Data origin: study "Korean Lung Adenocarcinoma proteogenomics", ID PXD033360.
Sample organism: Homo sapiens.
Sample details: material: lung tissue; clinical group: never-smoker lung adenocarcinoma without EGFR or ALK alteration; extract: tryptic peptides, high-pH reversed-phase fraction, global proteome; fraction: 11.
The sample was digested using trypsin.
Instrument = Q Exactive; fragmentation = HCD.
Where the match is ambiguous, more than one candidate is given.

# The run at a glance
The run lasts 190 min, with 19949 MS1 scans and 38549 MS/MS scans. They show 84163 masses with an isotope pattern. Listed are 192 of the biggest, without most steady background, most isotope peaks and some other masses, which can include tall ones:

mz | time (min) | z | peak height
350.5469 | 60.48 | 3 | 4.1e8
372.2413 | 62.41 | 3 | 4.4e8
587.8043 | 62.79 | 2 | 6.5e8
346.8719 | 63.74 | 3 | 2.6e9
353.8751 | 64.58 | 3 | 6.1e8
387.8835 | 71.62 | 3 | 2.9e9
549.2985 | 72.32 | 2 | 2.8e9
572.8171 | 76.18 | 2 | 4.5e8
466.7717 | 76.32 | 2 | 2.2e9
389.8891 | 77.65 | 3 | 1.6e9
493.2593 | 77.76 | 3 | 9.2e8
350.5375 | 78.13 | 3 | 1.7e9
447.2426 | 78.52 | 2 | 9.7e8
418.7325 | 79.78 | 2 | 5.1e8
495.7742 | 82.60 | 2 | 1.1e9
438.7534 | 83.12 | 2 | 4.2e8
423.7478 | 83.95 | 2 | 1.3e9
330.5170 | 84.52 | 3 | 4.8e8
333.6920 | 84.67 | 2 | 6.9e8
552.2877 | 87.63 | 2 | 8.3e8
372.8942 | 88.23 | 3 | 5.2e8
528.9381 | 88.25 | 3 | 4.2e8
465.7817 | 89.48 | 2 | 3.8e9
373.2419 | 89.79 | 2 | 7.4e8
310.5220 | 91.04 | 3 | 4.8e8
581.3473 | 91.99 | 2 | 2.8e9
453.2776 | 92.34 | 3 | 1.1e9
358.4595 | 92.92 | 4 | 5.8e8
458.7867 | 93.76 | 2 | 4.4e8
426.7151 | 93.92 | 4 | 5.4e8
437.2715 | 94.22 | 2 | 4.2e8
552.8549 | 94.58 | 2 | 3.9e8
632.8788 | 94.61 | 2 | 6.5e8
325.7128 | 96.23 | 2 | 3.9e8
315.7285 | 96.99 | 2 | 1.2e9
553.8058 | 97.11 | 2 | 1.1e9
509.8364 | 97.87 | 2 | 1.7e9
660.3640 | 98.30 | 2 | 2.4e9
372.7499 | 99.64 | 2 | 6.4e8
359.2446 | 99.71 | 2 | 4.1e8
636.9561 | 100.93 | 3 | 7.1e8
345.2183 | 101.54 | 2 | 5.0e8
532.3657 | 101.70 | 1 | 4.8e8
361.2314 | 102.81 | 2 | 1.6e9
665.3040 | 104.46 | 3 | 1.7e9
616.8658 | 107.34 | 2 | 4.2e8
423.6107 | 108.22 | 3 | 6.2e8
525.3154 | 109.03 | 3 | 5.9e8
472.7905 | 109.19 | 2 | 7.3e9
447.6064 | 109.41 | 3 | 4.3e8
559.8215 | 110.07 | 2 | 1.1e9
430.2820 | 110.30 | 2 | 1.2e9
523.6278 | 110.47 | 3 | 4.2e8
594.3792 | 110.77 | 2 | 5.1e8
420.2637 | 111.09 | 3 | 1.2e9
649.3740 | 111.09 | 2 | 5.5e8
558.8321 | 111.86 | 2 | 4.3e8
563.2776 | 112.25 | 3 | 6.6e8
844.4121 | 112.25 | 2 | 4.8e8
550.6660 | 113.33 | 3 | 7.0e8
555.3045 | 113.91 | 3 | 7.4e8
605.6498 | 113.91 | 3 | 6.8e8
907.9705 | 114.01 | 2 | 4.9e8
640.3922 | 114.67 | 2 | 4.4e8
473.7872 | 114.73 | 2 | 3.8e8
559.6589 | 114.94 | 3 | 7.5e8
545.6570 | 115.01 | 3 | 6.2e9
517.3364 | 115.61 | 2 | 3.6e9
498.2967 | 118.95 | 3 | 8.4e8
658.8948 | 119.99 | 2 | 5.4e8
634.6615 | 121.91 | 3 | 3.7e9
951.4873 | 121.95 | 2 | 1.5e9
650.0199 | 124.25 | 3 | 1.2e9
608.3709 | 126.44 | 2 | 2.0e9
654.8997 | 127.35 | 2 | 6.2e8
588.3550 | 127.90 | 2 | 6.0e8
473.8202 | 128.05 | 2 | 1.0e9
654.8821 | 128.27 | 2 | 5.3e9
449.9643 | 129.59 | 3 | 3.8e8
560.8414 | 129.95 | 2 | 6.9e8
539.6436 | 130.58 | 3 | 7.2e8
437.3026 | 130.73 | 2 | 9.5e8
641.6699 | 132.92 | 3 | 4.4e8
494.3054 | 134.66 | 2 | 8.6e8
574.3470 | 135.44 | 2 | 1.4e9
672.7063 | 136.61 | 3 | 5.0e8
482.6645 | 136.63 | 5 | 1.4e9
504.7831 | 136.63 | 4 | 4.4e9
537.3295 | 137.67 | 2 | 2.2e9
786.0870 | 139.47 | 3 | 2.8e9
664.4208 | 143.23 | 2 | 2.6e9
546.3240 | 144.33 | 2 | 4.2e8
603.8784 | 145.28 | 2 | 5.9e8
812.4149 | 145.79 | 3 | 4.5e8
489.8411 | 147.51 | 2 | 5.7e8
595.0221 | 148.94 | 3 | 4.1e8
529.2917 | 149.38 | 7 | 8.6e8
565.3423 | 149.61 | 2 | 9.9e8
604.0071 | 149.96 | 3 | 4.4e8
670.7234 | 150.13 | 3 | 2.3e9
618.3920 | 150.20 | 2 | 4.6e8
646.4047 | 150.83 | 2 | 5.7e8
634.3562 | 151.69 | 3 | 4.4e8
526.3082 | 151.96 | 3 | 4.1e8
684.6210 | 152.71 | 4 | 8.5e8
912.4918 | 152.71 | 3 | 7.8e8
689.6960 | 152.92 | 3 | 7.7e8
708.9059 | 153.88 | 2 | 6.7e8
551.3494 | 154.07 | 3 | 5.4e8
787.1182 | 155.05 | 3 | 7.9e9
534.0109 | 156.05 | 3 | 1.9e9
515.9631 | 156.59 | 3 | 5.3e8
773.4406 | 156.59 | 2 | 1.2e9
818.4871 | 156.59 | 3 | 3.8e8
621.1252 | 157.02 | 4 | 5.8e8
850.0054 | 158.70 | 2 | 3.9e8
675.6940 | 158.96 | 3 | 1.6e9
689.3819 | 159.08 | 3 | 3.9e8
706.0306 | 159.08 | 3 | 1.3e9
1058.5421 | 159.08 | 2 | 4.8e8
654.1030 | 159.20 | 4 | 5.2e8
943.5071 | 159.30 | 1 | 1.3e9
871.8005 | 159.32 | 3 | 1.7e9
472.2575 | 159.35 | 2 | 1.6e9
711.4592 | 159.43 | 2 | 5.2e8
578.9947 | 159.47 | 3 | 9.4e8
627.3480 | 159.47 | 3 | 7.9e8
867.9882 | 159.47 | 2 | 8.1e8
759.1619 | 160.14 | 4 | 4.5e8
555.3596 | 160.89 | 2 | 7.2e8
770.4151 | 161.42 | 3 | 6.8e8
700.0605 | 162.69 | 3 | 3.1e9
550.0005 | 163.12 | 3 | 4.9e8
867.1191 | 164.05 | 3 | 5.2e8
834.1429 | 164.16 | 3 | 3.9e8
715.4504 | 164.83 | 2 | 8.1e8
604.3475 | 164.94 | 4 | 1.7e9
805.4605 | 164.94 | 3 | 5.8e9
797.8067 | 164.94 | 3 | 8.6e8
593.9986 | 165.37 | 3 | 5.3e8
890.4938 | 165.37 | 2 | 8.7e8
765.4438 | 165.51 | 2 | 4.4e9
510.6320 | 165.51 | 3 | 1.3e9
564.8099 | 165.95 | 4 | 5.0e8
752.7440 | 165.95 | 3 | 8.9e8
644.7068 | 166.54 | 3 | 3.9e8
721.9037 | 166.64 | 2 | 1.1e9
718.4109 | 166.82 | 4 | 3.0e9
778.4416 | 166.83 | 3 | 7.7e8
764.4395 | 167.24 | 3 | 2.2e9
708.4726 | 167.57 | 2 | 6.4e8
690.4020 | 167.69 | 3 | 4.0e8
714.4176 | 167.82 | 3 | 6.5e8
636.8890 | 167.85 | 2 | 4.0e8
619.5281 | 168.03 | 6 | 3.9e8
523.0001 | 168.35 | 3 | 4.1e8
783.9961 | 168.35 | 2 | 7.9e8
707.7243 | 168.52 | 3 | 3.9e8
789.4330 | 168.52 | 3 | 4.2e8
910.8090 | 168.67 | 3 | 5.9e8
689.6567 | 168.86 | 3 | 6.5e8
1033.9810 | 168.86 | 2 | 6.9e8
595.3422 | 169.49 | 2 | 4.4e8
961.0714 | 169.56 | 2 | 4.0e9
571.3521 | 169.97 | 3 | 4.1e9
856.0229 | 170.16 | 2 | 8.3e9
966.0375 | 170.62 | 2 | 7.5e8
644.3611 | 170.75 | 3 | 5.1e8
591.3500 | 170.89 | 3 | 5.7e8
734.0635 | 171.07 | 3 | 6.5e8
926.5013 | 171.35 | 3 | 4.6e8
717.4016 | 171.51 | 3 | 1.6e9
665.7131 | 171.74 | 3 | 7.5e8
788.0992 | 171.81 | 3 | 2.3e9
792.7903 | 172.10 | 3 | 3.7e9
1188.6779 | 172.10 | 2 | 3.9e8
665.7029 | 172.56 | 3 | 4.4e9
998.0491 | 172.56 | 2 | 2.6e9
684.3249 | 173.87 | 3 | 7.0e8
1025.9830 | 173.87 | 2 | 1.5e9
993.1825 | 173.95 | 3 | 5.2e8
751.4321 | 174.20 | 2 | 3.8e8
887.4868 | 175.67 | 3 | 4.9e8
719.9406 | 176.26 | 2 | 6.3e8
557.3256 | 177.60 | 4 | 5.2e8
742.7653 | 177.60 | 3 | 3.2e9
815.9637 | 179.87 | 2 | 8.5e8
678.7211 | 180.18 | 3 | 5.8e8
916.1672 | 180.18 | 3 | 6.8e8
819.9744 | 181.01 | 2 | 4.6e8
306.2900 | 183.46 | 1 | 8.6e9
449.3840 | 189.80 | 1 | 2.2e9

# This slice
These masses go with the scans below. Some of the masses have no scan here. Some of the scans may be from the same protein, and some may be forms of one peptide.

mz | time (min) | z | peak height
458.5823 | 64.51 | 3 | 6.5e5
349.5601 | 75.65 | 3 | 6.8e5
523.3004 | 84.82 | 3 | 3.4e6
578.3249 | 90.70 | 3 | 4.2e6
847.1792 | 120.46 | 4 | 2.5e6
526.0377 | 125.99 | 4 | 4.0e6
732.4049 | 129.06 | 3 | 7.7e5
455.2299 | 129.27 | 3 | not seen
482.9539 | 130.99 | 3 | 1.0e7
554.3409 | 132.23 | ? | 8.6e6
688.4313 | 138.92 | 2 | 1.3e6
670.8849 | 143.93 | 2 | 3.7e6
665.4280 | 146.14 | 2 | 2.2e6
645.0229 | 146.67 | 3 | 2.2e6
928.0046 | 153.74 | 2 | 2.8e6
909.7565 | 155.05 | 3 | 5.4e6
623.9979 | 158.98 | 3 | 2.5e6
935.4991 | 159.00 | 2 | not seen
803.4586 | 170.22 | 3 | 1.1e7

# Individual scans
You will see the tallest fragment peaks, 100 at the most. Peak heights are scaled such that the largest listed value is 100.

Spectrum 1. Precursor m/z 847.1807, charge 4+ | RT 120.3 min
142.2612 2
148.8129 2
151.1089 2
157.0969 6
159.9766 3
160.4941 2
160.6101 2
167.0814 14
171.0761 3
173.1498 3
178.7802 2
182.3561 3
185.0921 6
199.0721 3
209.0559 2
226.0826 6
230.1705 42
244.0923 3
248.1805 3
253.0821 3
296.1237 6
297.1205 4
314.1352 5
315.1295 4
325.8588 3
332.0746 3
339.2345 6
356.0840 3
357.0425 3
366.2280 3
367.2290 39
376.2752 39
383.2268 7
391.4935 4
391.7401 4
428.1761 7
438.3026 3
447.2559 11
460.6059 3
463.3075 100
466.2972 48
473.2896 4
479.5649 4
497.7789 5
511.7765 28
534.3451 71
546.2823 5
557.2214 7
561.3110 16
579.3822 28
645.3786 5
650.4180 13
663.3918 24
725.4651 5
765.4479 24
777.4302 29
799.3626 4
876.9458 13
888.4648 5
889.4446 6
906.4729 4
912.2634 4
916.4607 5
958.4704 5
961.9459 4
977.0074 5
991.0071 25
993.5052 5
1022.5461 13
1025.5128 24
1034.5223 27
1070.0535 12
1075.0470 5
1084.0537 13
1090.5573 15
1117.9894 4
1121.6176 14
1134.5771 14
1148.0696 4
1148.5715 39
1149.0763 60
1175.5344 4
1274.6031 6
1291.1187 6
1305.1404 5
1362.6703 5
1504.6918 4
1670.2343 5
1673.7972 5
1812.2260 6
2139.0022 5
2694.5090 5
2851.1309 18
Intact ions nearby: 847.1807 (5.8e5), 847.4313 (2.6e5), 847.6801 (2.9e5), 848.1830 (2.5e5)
Annotated peaks: [(376.28, "y1 +K(tmt)"), (463.31, "y2 +S"), (534.35, "y3 +A"), (663.39, "y4 +E"), (777.43, "y5 +N"), (906.47, "y6 +E"), (993.51, "y7 +S"), (1090.56, "y8 +P"), (367.23, "b1 +(tmt)-H"), (466.30, "b2 +V"), (579.38, "b3 +I"), (650.42, "b4 +A"), (765.45, "b5 +D"), (383.23, "b5++"), (447.26, "b6++ +Q"), (1022.55, "b7 +E"), (511.78, "b7++"), (1121.62, "b8 +V"), (561.31, "b8++"), (876.95, "b13++"), (991.01, "b15++ +VE"), (1034.52, "b16++ +S"), (1084.05, "b17++ +V"), (1148.57, "b18++ +E"), (1305.14, "b21++ +PSE"), (645.38, "y4-H2O"), (888.46, "y6-H2O"), (889.44, "y6-NH3"), (1025.51, "b16-H2O++"), (1075.05, "b17-H2O++"), (339.23, "a1"), (438.30, "a2"), (157.10, "internal PS-CO"), (167.08, "internal PS-H2O"), (185.09, "internal PS"), (244.09, "internal DQ"), (296.12, "internal EPS-H2O"), (314.14, "internal EPS"), (315.13, "internal ADQ"), (428.18, "internal PSEN"), (557.22, "internal PSENE"), (230.17, "whole tag"), (1149.08, "b18++ iso1")]
Putative peptide: (tmt)-HVIADQEVMETNRVESVEPSENEASK(tmt)
How sure: 99%
Next best: none

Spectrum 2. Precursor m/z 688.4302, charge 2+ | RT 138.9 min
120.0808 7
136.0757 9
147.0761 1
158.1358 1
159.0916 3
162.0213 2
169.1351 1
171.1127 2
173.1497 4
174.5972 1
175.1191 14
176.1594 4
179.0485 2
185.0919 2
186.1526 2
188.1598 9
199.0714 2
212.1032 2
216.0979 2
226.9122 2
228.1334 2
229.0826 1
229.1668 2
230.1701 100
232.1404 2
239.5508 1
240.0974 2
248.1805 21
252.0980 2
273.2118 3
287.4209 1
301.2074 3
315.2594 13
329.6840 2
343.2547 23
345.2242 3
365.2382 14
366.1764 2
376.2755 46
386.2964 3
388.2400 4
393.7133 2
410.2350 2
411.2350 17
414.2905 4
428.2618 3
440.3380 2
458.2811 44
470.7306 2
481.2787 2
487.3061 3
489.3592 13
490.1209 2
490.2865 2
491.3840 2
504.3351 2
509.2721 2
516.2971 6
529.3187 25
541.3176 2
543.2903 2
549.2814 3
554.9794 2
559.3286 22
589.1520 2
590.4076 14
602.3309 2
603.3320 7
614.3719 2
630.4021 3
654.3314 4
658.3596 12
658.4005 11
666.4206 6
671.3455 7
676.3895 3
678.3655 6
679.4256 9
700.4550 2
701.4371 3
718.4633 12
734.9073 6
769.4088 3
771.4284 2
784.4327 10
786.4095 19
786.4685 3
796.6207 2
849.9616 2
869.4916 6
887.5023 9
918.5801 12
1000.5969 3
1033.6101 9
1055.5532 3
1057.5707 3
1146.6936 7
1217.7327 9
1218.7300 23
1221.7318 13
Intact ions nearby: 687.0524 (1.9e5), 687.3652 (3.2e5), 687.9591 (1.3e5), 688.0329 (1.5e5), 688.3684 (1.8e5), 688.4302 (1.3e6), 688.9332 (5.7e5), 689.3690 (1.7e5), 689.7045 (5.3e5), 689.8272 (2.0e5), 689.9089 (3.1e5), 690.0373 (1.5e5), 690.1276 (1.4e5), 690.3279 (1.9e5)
Annotated peaks: [(376.28, "y1 +K(tmt)"), (489.36, "y2 +L"), (590.41, "y3 +T"), (718.46, "y4 +Q"), (918.58, "y6 +TV"), (1033.61, "y7 +D"), (343.25, "b1 +(tmt)-L"), (458.28, "b2 +D"), (559.33, "b3 +T"), (658.40, "b4 +V"), (887.50, "b6 +QT"), (700.46, "y4-H2O"), (701.44, "y4-NH3"), (541.32, "b3-H2O"), (869.49, "b6-H2O"), (315.26, "a1"), (630.40, "a4"), (679.43, "precursor-H2O++"), (230.17, "whole tag")]
Putative peptide: (tmt)-LDTVQTLK(tmt)
How sure: 99%
Next best: none

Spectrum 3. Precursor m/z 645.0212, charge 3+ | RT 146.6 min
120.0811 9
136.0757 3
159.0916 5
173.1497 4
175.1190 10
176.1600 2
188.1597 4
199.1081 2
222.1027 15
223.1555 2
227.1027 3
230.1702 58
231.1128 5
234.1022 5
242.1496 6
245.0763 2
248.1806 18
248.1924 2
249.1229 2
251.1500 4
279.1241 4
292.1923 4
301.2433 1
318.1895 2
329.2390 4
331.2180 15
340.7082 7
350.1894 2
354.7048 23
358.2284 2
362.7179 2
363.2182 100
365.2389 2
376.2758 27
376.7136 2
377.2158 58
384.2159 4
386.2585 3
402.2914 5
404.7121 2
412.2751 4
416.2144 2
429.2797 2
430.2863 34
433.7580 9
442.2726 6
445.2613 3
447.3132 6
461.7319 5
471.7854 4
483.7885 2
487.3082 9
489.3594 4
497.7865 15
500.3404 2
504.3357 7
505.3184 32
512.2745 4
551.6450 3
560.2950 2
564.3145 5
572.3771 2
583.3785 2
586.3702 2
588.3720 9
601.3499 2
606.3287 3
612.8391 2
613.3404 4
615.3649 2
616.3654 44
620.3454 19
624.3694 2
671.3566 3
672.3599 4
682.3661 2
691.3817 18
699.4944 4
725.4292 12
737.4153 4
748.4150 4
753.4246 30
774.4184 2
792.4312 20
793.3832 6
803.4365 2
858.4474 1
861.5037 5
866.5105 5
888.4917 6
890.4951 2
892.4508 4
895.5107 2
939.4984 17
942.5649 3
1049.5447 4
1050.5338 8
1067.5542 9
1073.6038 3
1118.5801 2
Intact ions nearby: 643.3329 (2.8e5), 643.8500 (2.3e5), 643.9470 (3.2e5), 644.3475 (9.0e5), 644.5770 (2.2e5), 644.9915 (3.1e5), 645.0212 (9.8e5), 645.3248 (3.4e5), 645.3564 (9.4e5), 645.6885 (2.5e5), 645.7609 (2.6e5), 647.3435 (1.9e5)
Annotated peaks: [(376.28, "y1 +K(tmt)"), (505.32, "y2 +E"), (620.35, "y3 +D"), (691.38, "y4 +A"), (792.43, "y5 +T"), (939.50, "y6 +F"), (1067.55, "y7 +Q"), (331.22, "b1 +(tmt)-T"), (430.29, "b2 +V"), (616.37, "b3 +W"), (753.42, "b4 +H"), (377.22, "b4++"), (866.51, "b5 +I"), (433.76, "b5++"), (497.79, "b6++ +Q"), (487.31, "y2-H2O"), (774.42, "y5-H2O"), (1049.54, "y7-H2O"), (1050.53, "y7-NH3"), (412.28, "b2-H2O"), (612.84, "b8-H2O++"), (402.29, "a2"), (588.37, "a3"), (725.43, "a4"), (223.16, "internal HI-CO"), (231.11, "internal FT-H2O"), (242.15, "internal IQ"), (245.08, "internal DE"), (249.12, "internal FT"), (251.15, "internal HI"), (120.08, "Imm-F"), (159.09, "Imm-W"), (230.17, "whole tag")]
Putative peptide: (tmt)-TVWHIQFTADEK(tmt)
How sure: 99%
Next best: none

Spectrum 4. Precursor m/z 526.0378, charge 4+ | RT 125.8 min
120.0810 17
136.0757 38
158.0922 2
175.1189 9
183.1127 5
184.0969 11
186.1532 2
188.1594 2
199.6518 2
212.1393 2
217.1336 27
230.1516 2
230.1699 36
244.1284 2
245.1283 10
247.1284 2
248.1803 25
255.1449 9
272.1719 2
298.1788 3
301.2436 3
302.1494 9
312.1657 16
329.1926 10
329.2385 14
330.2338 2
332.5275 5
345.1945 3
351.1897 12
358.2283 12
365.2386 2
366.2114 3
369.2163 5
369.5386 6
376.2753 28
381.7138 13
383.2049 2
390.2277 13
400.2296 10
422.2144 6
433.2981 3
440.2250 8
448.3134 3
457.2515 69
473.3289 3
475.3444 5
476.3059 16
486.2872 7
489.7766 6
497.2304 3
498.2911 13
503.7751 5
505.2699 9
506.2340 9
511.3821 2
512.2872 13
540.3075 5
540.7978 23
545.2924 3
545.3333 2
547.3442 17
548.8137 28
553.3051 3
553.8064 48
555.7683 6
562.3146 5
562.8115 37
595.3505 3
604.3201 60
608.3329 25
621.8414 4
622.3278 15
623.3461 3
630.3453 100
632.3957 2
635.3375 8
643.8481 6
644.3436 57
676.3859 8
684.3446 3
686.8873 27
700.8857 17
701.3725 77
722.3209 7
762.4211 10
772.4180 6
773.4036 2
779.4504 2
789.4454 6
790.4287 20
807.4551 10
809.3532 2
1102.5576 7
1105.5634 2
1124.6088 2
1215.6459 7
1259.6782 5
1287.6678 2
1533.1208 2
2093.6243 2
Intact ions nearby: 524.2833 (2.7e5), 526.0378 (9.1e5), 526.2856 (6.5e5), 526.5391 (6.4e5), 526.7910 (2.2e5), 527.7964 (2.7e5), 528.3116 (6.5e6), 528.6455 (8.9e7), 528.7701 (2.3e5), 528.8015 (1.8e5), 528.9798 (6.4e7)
Annotated peaks: [(175.12, "y1 +R"), (272.17, "y2 +P"), (329.19, "y3 +G"), (400.23, "y4 +A"), (457.25, "y5 +G"), (604.32, "y6 +F"), (701.37, "y7 +P"), (351.19, "y7++"), (358.23, "b1 +(tmt)-Q"), (486.29, "b2 +Q"), (623.35, "b3 +H"), (779.45, "b4 +R"), (390.23, "b4++"), (512.29, "b6++ +PF"), (1124.61, "b7 +T"), (562.81, "b7++"), (1287.67, "b8 +Y"), (644.34, "b8++"), (700.89, "b9++ +L"), (158.09, "y1-NH3"), (255.14, "y2-NH3"), (312.17, "y3-NH3"), (383.20, "y4-NH3"), (440.23, "y5-NH3"), (684.34, "y7-NH3"), (762.42, "b4-NH3"), (381.71, "b4-NH3++"), (503.78, "b6-NH3++"), (553.81, "b7-H2O++"), (635.34, "b8-H2O++"), (330.23, "a1"), (595.35, "a3"), (1259.68, "a8"), (217.13, "internal PF-CO"), (245.13, "internal PF"), (302.15, "internal PFG"), (622.33, "internal PFTYL"), (120.08, "Imm-F"), (136.08, "Imm-Y"), (230.17, "whole tag")]
Putative peptide: (tmt)-QQHRPFTYLPFGAGPR
How sure: 99%
Next best: none

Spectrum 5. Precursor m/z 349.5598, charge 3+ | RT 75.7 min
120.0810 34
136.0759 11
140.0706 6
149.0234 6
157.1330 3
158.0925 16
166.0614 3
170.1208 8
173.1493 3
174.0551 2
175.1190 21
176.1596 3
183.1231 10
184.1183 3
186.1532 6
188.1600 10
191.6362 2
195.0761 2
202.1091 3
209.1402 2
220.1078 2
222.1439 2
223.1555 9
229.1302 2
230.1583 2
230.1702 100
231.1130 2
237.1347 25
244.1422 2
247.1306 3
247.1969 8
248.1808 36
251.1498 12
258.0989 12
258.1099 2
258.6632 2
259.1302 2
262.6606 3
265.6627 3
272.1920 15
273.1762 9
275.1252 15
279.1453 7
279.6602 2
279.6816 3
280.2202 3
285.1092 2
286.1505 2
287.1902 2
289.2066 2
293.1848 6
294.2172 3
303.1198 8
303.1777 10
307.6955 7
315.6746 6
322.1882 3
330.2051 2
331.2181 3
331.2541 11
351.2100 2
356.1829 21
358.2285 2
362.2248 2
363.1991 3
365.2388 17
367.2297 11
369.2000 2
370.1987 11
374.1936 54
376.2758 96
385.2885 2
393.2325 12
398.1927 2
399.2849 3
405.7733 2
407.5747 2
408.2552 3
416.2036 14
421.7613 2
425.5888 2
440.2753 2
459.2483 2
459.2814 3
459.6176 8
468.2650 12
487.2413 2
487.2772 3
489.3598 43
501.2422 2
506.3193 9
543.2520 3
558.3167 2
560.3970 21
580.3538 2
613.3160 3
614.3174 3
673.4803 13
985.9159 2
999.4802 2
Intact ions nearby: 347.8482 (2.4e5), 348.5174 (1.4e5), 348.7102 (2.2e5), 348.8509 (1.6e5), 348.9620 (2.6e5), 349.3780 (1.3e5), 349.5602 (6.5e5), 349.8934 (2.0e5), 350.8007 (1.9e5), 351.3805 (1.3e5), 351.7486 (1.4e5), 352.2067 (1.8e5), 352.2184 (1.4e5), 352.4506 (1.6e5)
Annotated peaks: [(376.28, "y1 +K(tmt)"), (489.36, "y2 +L"), (560.40, "y3 +A"), (673.48, "y4 +L"), (405.77, "y5++ +H"), (237.13, "b2 +VH"), (374.19, "b3 +H"), (487.28, "b4 +L"), (244.14, "b4++"), (558.32, "b5 +A"), (279.66, "b5++"), (272.19, "y3-NH3++"), (356.18, "b3-H2O"), (209.14, "a2"), (459.28, "a4"), (322.19, "internal HLA"), (459.25, "internal HHLA"), (230.17, "whole tag")]
Putative peptide: VHHLALK(tmt)
How sure: 95%
Next best: none

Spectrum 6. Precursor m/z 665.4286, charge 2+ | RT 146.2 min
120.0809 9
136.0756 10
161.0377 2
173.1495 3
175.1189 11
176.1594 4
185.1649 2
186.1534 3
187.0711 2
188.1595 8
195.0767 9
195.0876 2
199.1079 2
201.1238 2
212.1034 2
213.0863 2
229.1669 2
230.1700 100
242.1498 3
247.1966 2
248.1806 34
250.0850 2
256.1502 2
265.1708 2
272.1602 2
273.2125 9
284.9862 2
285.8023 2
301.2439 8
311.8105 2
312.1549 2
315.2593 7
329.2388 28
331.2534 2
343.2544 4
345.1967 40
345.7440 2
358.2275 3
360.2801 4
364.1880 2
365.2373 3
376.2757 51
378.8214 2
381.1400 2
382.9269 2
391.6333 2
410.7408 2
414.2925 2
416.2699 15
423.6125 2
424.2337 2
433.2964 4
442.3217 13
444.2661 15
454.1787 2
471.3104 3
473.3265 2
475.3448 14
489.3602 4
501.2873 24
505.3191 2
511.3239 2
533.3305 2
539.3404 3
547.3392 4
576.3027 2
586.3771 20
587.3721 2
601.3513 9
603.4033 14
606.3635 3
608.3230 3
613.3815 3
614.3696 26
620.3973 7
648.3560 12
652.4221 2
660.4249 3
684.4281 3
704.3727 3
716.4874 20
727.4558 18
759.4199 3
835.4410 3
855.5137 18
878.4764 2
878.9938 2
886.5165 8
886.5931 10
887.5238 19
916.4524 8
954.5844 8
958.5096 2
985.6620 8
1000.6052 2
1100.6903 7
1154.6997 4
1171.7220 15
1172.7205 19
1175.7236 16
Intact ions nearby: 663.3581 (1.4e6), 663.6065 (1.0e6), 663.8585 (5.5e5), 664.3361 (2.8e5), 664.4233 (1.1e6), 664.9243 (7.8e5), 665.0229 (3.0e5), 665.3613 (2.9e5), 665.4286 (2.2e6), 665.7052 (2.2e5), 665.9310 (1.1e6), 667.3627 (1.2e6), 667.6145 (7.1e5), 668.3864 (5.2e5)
Annotated peaks: [(376.28, "y1 +K(tmt)"), (475.34, "y2 +V"), (603.40, "y3 +Q"), (716.49, "y4 +L"), (886.59, "y6 +GI"), (985.66, "y7 +V"), (345.20, "b1 +(tmt)-D"), (444.27, "b2 +V"), (501.29, "b3 +G"), (614.37, "b4 +I"), (727.46, "b5 +L"), (855.51, "b6 +Q"), (954.58, "b7 +V"), (586.38, "y3-NH3"), (416.27, "a2"), (230.17, "whole tag")]
Putative peptide: (tmt)-DVGILQVK(tmt)
How sure: 99%
Next best: none

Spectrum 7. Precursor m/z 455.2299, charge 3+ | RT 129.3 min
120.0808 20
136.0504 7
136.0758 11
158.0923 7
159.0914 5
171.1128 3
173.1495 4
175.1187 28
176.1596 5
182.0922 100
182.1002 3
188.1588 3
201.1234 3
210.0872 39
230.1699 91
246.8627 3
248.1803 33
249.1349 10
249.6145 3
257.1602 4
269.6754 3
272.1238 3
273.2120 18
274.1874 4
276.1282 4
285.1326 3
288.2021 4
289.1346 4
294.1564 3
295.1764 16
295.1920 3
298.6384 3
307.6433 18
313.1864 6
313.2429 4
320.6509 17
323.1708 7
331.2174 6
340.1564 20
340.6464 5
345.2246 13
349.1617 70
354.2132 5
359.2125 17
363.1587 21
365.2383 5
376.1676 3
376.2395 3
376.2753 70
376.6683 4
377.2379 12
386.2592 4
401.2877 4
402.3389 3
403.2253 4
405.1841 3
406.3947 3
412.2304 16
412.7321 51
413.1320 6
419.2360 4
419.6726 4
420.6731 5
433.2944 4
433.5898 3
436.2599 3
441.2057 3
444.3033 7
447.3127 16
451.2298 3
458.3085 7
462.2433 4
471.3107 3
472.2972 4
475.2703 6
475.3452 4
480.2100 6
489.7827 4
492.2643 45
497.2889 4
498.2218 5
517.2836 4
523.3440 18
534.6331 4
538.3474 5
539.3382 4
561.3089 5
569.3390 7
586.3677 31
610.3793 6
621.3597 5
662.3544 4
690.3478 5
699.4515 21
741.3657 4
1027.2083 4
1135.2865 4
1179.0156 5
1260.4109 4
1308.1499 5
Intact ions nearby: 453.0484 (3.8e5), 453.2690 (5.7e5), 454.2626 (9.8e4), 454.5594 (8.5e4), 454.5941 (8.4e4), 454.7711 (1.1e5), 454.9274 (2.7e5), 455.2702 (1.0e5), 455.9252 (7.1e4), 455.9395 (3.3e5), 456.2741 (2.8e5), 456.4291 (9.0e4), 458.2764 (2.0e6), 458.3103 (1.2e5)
Annotated peaks: -
Putative peptide: unidentified

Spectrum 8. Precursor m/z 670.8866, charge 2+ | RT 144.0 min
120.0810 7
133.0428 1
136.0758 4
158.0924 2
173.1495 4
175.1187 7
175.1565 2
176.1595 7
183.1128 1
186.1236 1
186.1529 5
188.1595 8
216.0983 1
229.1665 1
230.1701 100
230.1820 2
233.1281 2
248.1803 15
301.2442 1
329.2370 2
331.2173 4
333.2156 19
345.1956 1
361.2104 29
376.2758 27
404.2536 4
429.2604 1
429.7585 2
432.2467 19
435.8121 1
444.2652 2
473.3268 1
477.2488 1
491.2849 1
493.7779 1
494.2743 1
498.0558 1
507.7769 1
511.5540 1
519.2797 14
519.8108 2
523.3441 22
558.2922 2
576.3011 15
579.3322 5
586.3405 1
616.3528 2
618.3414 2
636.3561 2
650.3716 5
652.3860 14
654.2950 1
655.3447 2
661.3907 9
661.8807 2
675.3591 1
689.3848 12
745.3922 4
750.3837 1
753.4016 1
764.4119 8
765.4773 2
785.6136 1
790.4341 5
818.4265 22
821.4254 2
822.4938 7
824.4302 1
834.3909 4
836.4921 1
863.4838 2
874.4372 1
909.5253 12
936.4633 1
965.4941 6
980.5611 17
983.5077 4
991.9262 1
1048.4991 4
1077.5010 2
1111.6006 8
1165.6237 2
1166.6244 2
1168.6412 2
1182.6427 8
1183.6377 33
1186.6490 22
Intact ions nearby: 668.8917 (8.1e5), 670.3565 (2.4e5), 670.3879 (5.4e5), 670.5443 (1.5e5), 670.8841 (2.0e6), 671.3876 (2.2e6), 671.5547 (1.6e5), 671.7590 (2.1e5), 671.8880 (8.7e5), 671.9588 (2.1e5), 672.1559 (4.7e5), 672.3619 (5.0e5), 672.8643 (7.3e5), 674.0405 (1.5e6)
Annotated peaks: [(376.28, "y1 +K(tmt)"), (523.34, "y2 +F"), (652.39, "y3 +E"), (765.48, "y4 +L"), (822.49, "y5 +G"), (909.53, "y6 +S"), (980.56, "y7 +A"), (361.21, "b1 +(tmt)-M"), (432.25, "b2 +A"), (519.28, "b3 +S"), (576.30, "b4 +G"), (689.38, "b5 +L"), (818.43, "b6 +E"), (965.49, "b7 +F"), (558.29, "b4-H2O"), (333.22, "a1"), (404.25, "a2"), (491.28, "a3"), (661.39, "a5"), (790.43, "a6"), (661.88, "precursor-H2O++"), (216.10, "internal ASG"), (120.08, "Imm-F"), (230.17, "whole tag")]
Putative peptide: (tmt)-MASGLEFK(tmt)
How sure: 99%
Next best: none
Another precursor seems to contribute: (tmt)-TTFANVVNVC(cam)GNQSIR/3 at m/z 670.35, with y1 175.12, b3 579.33, b4 650.37, b5 764.41, y7 834.39, b6 863.48

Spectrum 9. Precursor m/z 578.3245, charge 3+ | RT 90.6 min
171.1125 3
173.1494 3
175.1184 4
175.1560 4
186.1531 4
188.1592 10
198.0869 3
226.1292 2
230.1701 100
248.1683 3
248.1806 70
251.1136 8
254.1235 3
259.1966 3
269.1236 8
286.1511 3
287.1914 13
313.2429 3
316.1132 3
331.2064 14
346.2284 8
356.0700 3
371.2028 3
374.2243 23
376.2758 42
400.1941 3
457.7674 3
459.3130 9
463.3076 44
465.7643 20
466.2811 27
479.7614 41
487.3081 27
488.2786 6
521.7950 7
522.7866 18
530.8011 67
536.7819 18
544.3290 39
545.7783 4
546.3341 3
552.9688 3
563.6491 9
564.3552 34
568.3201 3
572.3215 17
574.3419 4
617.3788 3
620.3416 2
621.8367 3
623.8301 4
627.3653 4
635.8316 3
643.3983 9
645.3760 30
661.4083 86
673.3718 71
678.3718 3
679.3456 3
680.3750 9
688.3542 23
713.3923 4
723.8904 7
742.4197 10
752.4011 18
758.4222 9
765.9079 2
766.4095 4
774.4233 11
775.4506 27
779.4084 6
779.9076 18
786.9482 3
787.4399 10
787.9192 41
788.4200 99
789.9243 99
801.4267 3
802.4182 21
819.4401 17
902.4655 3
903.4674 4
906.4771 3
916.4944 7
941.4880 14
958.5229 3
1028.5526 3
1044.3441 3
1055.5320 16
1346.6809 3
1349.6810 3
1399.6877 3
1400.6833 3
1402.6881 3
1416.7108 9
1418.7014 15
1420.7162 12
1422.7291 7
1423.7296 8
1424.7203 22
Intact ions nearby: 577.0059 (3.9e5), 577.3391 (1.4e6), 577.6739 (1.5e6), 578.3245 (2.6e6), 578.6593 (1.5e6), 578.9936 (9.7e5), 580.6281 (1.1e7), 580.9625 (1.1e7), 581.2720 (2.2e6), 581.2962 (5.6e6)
Annotated peaks: [(376.28, "y1 +K(tmt)"), (463.31, "y2 +S"), (564.36, "y3 +T"), (661.41, "y4 +P"), (331.21, "y4++"), (775.45, "y5 +N"), (466.28, "y6++ +R"), (530.80, "y7++ +E"), (623.83, "y9++ +GE"), (680.38, "y10++ +L"), (723.89, "y11++ +S"), (287.19, "b1 +(tmt)-G"), (374.22, "b2 +S"), (487.31, "b3 +L"), (544.33, "b4 +G"), (673.37, "b5 +E"), (802.42, "b6 +E"), (958.52, "b7 +R"), (479.76, "b7++"), (536.78, "b8++ +N"), (635.83, "b10++ +PT"), (679.35, "b11++ +S"), (643.40, "y4-H2O"), (758.42, "y5-NH3"), (457.77, "y6-NH3++"), (521.80, "y7-H2O++"), (941.49, "b7-NH3"), (1055.53, "b8-NH3"), (259.20, "a1"), (346.23, "a2"), (459.31, "a3"), (645.38, "a5"), (774.42, "a6"), (572.32, "precursor-H2O+++"), (171.11, "internal LG"), (286.15, "internal ER"), (316.11, "internal GEE"), (400.19, "internal ERN"), (230.17, "whole tag")]
Putative peptide: (tmt)-GSLGEERNPTSK(tmt)
How sure: 99%
Next best: none

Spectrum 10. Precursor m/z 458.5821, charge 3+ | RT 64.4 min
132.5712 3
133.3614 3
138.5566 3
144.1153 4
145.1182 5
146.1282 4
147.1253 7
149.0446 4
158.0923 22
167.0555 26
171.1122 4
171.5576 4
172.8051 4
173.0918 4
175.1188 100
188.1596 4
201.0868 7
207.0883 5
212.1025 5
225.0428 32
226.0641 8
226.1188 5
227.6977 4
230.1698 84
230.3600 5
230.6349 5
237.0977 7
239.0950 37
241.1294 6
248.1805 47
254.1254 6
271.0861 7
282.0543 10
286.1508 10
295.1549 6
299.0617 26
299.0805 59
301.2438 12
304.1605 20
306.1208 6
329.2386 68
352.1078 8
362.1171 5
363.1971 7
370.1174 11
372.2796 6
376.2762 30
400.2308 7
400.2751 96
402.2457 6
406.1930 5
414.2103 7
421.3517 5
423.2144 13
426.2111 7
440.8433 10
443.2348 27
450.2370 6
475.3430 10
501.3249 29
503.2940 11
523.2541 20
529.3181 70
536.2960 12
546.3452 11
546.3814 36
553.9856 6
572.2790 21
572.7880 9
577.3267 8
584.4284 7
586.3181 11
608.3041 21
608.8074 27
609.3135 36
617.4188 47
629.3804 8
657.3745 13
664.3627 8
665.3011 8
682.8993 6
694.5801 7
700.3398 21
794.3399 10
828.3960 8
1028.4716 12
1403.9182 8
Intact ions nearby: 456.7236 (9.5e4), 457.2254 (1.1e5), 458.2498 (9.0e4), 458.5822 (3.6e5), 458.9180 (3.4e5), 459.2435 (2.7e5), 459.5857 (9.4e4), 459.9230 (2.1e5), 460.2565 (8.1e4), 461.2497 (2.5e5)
Annotated peaks: [(175.12, "y1 +R"), (304.16, "y2 +E"), (230.63, "y3++ +R"), (295.15, "y4++ +E"), (423.21, "y6++ +QQ"), (523.25, "y8++ +AE"), (329.24, "b1 +(tmt)-V"), (400.28, "b2 +A"), (529.32, "b3 +E"), (657.37, "b4 +Q"), (158.09, "y1-NH3"), (286.15, "y2-H2O"), (443.23, "y3-NH3"), (572.28, "y4-NH3"), (700.34, "y5-NH3"), (828.40, "y6-NH3"), (414.21, "y6-H2O++"), (1028.47, "y8-NH3"), (301.24, "a1"), (372.28, "a2"), (501.32, "a3"), (629.38, "a4"), (173.09, "internal AE-CO"), (201.09, "internal AE"), (230.17, "whole tag")]
Putative peptide: (tmt)-VAEQQERER
How sure: 99%
Next best: none

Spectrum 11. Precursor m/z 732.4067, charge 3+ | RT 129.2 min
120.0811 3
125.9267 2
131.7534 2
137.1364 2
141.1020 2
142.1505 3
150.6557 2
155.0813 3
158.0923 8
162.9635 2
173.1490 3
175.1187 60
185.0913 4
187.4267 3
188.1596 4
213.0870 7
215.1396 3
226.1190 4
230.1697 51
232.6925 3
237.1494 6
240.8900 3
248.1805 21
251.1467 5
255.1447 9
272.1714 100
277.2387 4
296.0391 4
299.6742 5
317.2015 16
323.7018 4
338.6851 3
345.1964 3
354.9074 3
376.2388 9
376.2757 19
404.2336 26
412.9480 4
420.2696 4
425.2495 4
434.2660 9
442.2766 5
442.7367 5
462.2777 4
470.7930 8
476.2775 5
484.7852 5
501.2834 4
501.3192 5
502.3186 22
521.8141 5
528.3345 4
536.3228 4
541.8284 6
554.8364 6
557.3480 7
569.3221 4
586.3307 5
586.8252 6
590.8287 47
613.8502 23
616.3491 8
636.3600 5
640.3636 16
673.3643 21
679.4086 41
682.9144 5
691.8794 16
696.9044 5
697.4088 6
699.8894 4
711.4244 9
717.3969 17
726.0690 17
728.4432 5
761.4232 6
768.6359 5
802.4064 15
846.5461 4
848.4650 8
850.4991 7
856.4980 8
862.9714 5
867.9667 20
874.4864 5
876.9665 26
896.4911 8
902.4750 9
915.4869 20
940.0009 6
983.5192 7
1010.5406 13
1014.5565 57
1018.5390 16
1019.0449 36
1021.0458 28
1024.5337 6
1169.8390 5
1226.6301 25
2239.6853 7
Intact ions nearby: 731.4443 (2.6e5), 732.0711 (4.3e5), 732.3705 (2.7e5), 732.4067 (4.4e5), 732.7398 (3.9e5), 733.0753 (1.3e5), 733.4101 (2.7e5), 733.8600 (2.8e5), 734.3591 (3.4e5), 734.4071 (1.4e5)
Annotated peaks: [(175.12, "y1 +R"), (442.28, "y4 +PAV"), (586.33, "y6 +SG"), (673.36, "y7 +S"), (802.41, "y8 +E"), (915.49, "y9 +L"), (1014.56, "y10 +V"), (1226.63, "y12 +PD"), (317.20, "b1 +(tmt)-S"), (404.23, "b2 +S"), (501.28, "b3 +P"), (711.42, "b5 +PL"), (434.27, "b6++ +R"), (484.79, "b7++ +T"), (590.83, "b9++ +PD"), (640.36, "b10++ +V"), (696.90, "b11++ +L"), (761.42, "b12++ +E"), (848.47, "b14++ +SS"), (876.97, "b15++ +G"), (1010.54, "b18++ +PAV"), (158.09, "y1-NH3"), (425.25, "y4-NH3"), (850.50, "b6-NH3"), (476.28, "b7-NH3++"), (867.97, "b15-H2O++"), (376.24, "a2"), (726.07, "precursor-H2O+++"), (155.08, "internal GP"), (185.09, "internal SP"), (213.09, "internal PD"), (226.12, "internal GPA"), (230.17, "whole tag"), (697.41, "b11++ iso1")]
Putative peptide: (tmt)-SSPPLRTPDVLESSGPAVR selected as M+1
How sure: 99%
Next best: none

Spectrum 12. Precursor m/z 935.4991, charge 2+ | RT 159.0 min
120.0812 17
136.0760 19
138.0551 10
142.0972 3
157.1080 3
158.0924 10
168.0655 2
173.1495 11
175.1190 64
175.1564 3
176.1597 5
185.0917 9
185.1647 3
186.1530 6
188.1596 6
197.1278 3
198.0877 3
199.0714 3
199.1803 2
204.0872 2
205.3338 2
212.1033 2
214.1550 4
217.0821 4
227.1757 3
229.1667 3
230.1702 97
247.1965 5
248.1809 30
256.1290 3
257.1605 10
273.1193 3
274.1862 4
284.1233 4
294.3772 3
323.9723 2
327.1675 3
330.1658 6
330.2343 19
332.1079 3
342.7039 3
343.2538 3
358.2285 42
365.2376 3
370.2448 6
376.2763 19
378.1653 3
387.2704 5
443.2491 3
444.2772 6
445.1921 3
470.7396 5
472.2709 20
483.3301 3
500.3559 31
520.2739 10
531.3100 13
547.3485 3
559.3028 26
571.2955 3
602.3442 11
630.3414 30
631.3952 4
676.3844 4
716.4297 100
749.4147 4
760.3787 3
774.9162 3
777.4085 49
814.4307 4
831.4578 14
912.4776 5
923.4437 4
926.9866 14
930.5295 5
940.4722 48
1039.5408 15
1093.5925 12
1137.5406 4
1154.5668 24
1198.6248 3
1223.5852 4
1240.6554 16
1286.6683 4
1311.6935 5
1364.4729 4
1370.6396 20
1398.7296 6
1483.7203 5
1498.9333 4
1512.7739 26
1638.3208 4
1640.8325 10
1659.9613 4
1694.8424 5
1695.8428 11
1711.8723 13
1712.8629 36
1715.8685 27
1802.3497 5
Annotated peaks: [(175.12, "y1 +R"), (274.19, "y2 +V"), (387.27, "y3 +L"), (500.36, "y4 +L"), (716.43, "y6 +SE"), (831.46, "y7 +D"), (930.53, "y8 +V"), (1093.59, "y9 +Y"), (1240.66, "y10 +F"), (1311.69, "y11 +A"), (1398.73, "y12 +S"), (1512.77, "y13 +N"), (358.23, "b1 +(tmt)-Q"), (472.27, "b2 +N"), (559.30, "b3 +S"), (630.34, "b4 +A"), (777.41, "b5 +F"), (940.47, "b6 +Y"), (1039.54, "b7 +V"), (1154.57, "b8 +D"), (1370.64, "b10 +SE"), (1483.72, "b11 +L"), (157.11, "y1-H2O"), (158.09, "y1-NH3"), (257.16, "y2-NH3"), (370.24, "y3-NH3"), (483.33, "y4-NH3"), (814.43, "y7-NH3"), (760.38, "b5-NH3"), (923.44, "b6-NH3"), (1137.54, "b8-NH3"), (1223.59, "b9-H2O"), (330.23, "a1"), (444.28, "a2"), (531.31, "a3"), (602.34, "a4"), (749.41, "a5"), (912.48, "a6"), (926.99, "precursor-NH3++"), (199.07, "internal SE-H2O"), (199.18, "internal LL-CO"), (217.08, "internal SE"), (227.18, "internal LL"), (273.12, "internal NSA"), (330.17, "internal SEL"), (332.11, "internal DSE"), (378.17, "internal YVD"), (443.25, "internal SELL"), (445.19, "internal DSEL"), (120.08, "Imm-F"), (136.08, "Imm-Y"), (230.17, "whole tag")]
Putative peptide: (tmt)-QNSAFYVDSELLVR
How sure: 99%
Next best: none

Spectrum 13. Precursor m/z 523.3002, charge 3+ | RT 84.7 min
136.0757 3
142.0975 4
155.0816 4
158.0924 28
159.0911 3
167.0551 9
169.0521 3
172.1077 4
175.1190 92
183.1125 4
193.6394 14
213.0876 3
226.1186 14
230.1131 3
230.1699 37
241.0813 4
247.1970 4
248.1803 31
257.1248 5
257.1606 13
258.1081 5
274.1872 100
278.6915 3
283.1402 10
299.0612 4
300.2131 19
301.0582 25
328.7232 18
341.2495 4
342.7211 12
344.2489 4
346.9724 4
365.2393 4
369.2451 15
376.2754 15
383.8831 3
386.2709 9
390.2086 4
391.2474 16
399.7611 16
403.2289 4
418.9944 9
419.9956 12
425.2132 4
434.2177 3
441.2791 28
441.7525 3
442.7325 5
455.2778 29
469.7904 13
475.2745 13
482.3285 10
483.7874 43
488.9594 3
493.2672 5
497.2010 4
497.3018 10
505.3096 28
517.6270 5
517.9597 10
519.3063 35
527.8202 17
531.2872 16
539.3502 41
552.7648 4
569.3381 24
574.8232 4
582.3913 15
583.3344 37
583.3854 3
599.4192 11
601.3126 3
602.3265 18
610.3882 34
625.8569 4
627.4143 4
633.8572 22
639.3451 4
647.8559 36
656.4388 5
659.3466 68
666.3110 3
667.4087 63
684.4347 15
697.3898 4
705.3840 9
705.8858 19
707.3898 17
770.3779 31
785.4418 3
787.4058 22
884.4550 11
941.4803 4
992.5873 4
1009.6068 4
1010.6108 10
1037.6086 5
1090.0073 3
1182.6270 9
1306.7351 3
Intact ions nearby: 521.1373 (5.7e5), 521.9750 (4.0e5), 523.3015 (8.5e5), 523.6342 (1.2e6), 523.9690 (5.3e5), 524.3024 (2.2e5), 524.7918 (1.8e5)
Annotated peaks: [(175.12, "y1 +R"), (274.19, "y2 +V"), (403.23, "y3 +E"), (531.29, "y4 +Q"), (602.33, "y5 +A"), (659.35, "y6 +G"), (787.41, "y7 +Q"), (884.46, "y8 +P"), (442.73, "y8++"), (941.48, "y9 +G"), (1182.63, "y12 +LGA"), (386.27, "b1 +(tmt)-R"), (193.64, "b1++"), (278.69, "b3++ +LG"), (627.41, "b4 +A"), (684.43, "b5 +G"), (342.72, "b5++"), (391.25, "b6++ +P"), (455.28, "b7++ +Q"), (483.79, "b8++ +G"), (1037.61, "b9 +A"), (519.31, "b9++"), (583.33, "b10++ +Q"), (647.86, "b11++ +E"), (697.39, "b12++ +V"), (158.09, "y1-NH3"), (257.16, "y2-NH3"), (770.38, "y7-NH3"), (434.22, "y8-NH3++"), (482.33, "b2-NH3"), (539.35, "b3-NH3"), (610.39, "b4-NH3"), (667.41, "b5-NH3"), (475.27, "b8-NH3++"), (574.82, "b10-NH3++"), (639.35, "b11-NH3++"), (599.42, "a4"), (656.44, "a5"), (1009.61, "a9"), (517.63, "precursor-NH3+++"), (155.08, "internal GP"), (226.12, "internal PQ"), (230.11, "internal QE-CO"), (257.12, "internal QGA"), (258.11, "internal QE"), (283.14, "internal GPQ"), (230.17, "whole tag"), (517.96, "precursor-NH3+++ iso1")]
Putative peptide: (tmt)-RLGAGPQGAQEVR
How sure: 99%
Next best: none

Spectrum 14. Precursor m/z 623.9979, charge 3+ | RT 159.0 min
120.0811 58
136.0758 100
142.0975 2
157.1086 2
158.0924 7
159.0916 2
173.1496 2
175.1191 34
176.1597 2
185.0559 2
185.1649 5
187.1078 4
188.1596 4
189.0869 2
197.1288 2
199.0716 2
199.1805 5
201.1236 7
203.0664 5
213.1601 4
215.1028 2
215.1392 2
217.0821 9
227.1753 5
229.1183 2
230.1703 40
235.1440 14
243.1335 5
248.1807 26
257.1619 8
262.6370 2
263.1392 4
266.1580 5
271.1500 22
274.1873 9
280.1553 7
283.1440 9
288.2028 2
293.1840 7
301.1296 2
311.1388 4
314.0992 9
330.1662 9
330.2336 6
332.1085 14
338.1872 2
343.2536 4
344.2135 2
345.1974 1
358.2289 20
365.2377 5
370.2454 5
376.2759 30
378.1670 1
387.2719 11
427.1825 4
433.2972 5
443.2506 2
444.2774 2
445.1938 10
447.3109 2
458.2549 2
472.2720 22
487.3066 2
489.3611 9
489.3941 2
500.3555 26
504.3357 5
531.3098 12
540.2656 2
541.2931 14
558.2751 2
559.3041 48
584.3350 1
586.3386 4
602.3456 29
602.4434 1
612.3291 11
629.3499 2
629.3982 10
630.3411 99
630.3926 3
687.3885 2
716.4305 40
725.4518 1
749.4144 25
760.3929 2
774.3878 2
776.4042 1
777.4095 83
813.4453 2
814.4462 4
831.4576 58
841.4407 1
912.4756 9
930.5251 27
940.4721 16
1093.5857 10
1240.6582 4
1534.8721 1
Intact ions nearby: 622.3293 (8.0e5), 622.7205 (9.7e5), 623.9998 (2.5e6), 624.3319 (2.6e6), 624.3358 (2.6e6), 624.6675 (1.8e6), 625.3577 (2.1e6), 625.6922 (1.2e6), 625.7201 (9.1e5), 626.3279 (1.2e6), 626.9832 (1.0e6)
The same neutral mass as scan 12, in a different charge state and at about the same time. The peaks in common include that scan's y2, y3, y4, y6, y7, y8, y9 and y10.
Annotated peaks: [(175.12, "y1 +R"), (274.19, "y2 +V"), (387.27, "y3 +L"), (500.36, "y4 +L"), (629.40, "y5 +E"), (716.43, "y6 +S"), (831.46, "y7 +D"), (930.53, "y8 +V"), (1093.59, "y9 +Y"), (1240.66, "y10 +F"), (358.23, "b1 +(tmt)-Q"), (472.27, "b2 +N"), (559.30, "b3 +S"), (630.34, "b4 +A"), (777.41, "b5 +F"), (940.47, "b6 +Y"), (157.11, "y1-H2O"), (158.09, "y1-NH3"), (257.16, "y2-NH3"), (370.25, "y3-NH3"), (813.45, "y7-H2O"), (541.29, "b3-H2O"), (612.33, "b4-H2O"), (330.23, "a1"), (444.28, "a2"), (531.31, "a3"), (602.35, "a4"), (749.41, "a5"), (912.48, "a6"), (185.06, "internal DS-H2O"), (185.16, "internal LV-CO"), (187.11, "internal VD-CO"), (189.09, "internal SE-CO"), (199.07, "internal SE-H2O"), (199.18, "internal LL-CO"), (203.07, "internal DS"), (213.16, "internal LV"), (215.10, "internal VD"), (215.14, "internal EL-CO"), (217.08, "internal SE"), (227.18, "internal LL"), (235.14, "internal YV-CO"), (243.13, "internal EL"), (263.14, "internal YV"), (283.14, "internal FY-CO"), (311.14, "internal FY"), (314.10, "internal DSE-H2O"), (330.17, "internal SEL"), (332.11, "internal DSE"), (378.17, "internal YVD"), (443.25, "internal SELL"), (445.19, "internal DSEL"), (120.08, "Imm-F"), (136.08, "Imm-Y"), (230.17, "whole tag")]
Putative peptide: (tmt)-QNSAFYVDSELLVR
How sure: 90%
Next best: none

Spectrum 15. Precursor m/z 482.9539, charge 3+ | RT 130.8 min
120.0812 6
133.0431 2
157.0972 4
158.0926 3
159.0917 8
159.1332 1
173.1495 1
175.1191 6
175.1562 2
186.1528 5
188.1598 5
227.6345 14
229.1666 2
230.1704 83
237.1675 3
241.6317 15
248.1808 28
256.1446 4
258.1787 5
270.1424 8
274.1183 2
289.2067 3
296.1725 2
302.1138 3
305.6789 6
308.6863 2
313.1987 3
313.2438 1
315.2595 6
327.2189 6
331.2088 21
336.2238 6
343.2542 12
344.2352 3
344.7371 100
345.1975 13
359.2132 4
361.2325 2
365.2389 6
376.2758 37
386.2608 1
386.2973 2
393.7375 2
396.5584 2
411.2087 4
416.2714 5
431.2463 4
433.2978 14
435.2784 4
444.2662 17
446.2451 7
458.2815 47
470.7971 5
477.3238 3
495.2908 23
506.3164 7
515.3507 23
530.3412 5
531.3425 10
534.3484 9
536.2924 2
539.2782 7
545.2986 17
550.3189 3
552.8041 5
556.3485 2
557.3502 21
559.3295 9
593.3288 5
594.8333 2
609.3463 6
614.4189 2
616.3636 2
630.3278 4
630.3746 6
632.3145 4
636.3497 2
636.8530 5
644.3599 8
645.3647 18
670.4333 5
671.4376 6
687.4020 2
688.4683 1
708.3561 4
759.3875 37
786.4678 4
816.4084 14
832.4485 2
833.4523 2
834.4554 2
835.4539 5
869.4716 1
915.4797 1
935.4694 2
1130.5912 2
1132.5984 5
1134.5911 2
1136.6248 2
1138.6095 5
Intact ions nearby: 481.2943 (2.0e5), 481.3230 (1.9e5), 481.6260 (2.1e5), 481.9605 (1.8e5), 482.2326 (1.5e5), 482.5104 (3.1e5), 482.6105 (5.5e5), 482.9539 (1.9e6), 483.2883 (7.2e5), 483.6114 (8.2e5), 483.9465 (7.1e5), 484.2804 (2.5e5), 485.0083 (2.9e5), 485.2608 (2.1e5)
Annotated peaks: [(376.28, "y1 +K(tmt)"), (688.47, "y4 +GVR"), (344.74, "y4++"), (495.29, "y6++ +WD"), (552.80, "y7++ +D"), (343.25, "b1 +(tmt)-L"), (458.28, "b2 +D"), (644.36, "b3 +W"), (759.39, "b4 +D"), (816.41, "b5 +G"), (915.48, "b6 +V"), (536.29, "b7++ +R"), (515.35, "y2-NH3"), (258.18, "y2-NH3++"), (614.42, "y3-NH3"), (671.44, "y4-NH3"), (336.22, "y4-NH3++"), (786.47, "y5-NH3"), (393.74, "y5-NH3++"), (315.26, "a1"), (616.36, "a3"), (157.10, "internal GV"), (274.12, "internal DW-CO"), (302.11, "internal DW"), (313.20, "internal GVR"), (159.09, "Imm-W"), (230.17, "whole tag")]
Putative peptide: (tmt)-LDWDGVRK(tmt)
How sure: 99%
Next best: none
Another precursor seems to contribute: (tmt)-DVIIADC(cam)GK(tmt)/3 at m/z 483.61, with y2 433.30, b2 444.27, b3 557.35, y3 593.33, b4 670.43, y4 708.36

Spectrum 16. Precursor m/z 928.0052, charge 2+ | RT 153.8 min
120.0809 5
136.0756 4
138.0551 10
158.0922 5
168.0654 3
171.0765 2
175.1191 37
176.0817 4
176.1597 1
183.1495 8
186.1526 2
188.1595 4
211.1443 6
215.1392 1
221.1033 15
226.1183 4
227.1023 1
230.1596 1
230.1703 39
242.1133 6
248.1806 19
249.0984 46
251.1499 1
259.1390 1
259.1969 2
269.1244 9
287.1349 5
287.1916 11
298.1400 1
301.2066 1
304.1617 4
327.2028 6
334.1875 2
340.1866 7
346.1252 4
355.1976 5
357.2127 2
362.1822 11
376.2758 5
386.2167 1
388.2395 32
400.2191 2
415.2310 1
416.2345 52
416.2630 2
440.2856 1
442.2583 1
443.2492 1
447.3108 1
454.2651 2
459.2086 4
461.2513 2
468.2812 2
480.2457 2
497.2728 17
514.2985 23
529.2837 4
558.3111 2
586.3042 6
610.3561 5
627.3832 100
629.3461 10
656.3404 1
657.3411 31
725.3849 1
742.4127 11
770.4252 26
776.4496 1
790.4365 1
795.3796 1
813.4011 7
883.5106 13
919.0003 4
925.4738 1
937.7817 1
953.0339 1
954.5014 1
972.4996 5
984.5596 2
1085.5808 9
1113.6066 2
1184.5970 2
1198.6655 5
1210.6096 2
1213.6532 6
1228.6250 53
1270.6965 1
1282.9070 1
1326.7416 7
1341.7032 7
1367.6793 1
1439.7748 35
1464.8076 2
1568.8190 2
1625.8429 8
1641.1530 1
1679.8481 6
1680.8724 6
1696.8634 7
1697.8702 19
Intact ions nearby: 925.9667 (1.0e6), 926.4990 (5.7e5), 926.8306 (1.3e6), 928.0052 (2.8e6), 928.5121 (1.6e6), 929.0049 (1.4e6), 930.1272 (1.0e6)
Annotated peaks: [(175.12, "y1 +R"), (304.16, "y2 +E"), (514.30, "y4 +PL"), (627.38, "y5 +I"), (742.41, "y6 +D"), (972.50, "y8 +TE"), (1085.58, "y9 +L"), (1198.67, "y10 +I"), (1439.77, "y13 +P(ox)GA"), (1568.82, "y14 +E"), (287.19, "b1 +(tmt)-G"), (416.23, "b2 +E"), (529.28, "b3 +P(ox)"), (586.30, "b4 +G"), (657.34, "b5 +A"), (770.43, "b6 +I"), (883.51, "b7 +L"), (984.56, "b8 +T"), (1113.61, "b9 +E"), (1228.63, "b10 +D"), (1341.70, "b11 +I"), (158.09, "y1-NH3"), (287.13, "y2-NH3"), (400.22, "y3-NH3"), (497.27, "y4-NH3"), (610.36, "y5-NH3"), (725.38, "y6-NH3"), (1210.61, "b10-H2O"), (259.20, "a1"), (388.24, "a2"), (558.31, "a4"), (629.35, "a5"), (919.00, "precursor-H2O++"), (171.08, "internal P(ox)G"), (183.15, "internal IP-CO"), (211.14, "internal IP"), (215.14, "internal LT"), (242.11, "internal P(ox)GA"), (340.19, "internal PLE"), (346.13, "internal TED"), (355.20, "internal P(ox)GAI"), (459.21, "internal LTED"), (468.28, "internal P(ox)GAIL"), (230.17, "whole tag")]
Putative peptide: (tmt)-GEP(ox)GAILTEDIPLER
How sure: 90%
Next best: none

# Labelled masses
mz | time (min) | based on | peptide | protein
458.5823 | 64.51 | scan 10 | (tmt)-VAEQQERER | PBRM1
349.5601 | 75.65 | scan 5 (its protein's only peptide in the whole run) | VHHLALK(tmt) | GPR107 (rests on one peptide)
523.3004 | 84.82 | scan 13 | (tmt)-RLGAGPQGAQEVR | RPS6KA4
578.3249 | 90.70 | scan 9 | (tmt)-GSLGEERNPTSK(tmt) | PBRM1
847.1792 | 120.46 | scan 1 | (tmt)-HVIADQEVMETNRVESVEPSENEASK(tmt) | PNN
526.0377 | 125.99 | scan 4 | (tmt)-QQHRPFTYLPFGAGPR | TBXAS1
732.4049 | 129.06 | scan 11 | (tmt)-SSPPLRTPDVLESSGPAVR selected as M+1 | RPS6KA4
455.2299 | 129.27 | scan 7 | unlabelled | -
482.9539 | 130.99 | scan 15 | (tmt)-LDWDGVRK(tmt) | LPCAT2
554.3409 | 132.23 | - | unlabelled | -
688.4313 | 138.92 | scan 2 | (tmt)-LDTVQTLK(tmt) | SRBD1
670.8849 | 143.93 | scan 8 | (tmt)-MASGLEFK(tmt) | TBXAS1
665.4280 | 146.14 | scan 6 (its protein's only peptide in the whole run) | (tmt)-DVGILQVK(tmt) | MCTP2 (rests on one peptide)
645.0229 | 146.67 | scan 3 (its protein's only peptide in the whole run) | (tmt)-TVWHIQFTADEK(tmt) | APAF1 (rests on one peptide)
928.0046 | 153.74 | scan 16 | (tmt)-GEP(ox)GAILTEDIPLER | COL15A1
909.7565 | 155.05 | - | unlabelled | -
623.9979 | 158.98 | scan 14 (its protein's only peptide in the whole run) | (tmt)-QNSAFYVDSELLVR | AVEN (rests on one peptide)
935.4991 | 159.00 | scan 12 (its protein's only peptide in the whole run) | (tmt)-QNSAFYVDSELLVR | AVEN (rests on one peptide)
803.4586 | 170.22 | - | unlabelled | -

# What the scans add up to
- Scans 4 and 8: 2 peptides of Thromboxane-A synthase (TBXAS1, P24557). These scans cover residues 111-118 and 462-477 of its 533 residues.
- Scans 9 and 10: 2 peptides of Protein polybromo-1 (PBRM1, Q86U86). These scans cover residues 318-329 and 1435-1443 of its 1689 residues.
- Scans 11 and 13: 2 peptides of Ribosomal protein S6 kinase alpha-4 (RPS6KA4, O75676). These scans cover residues 284-296 and 681-699 of its 772 residues.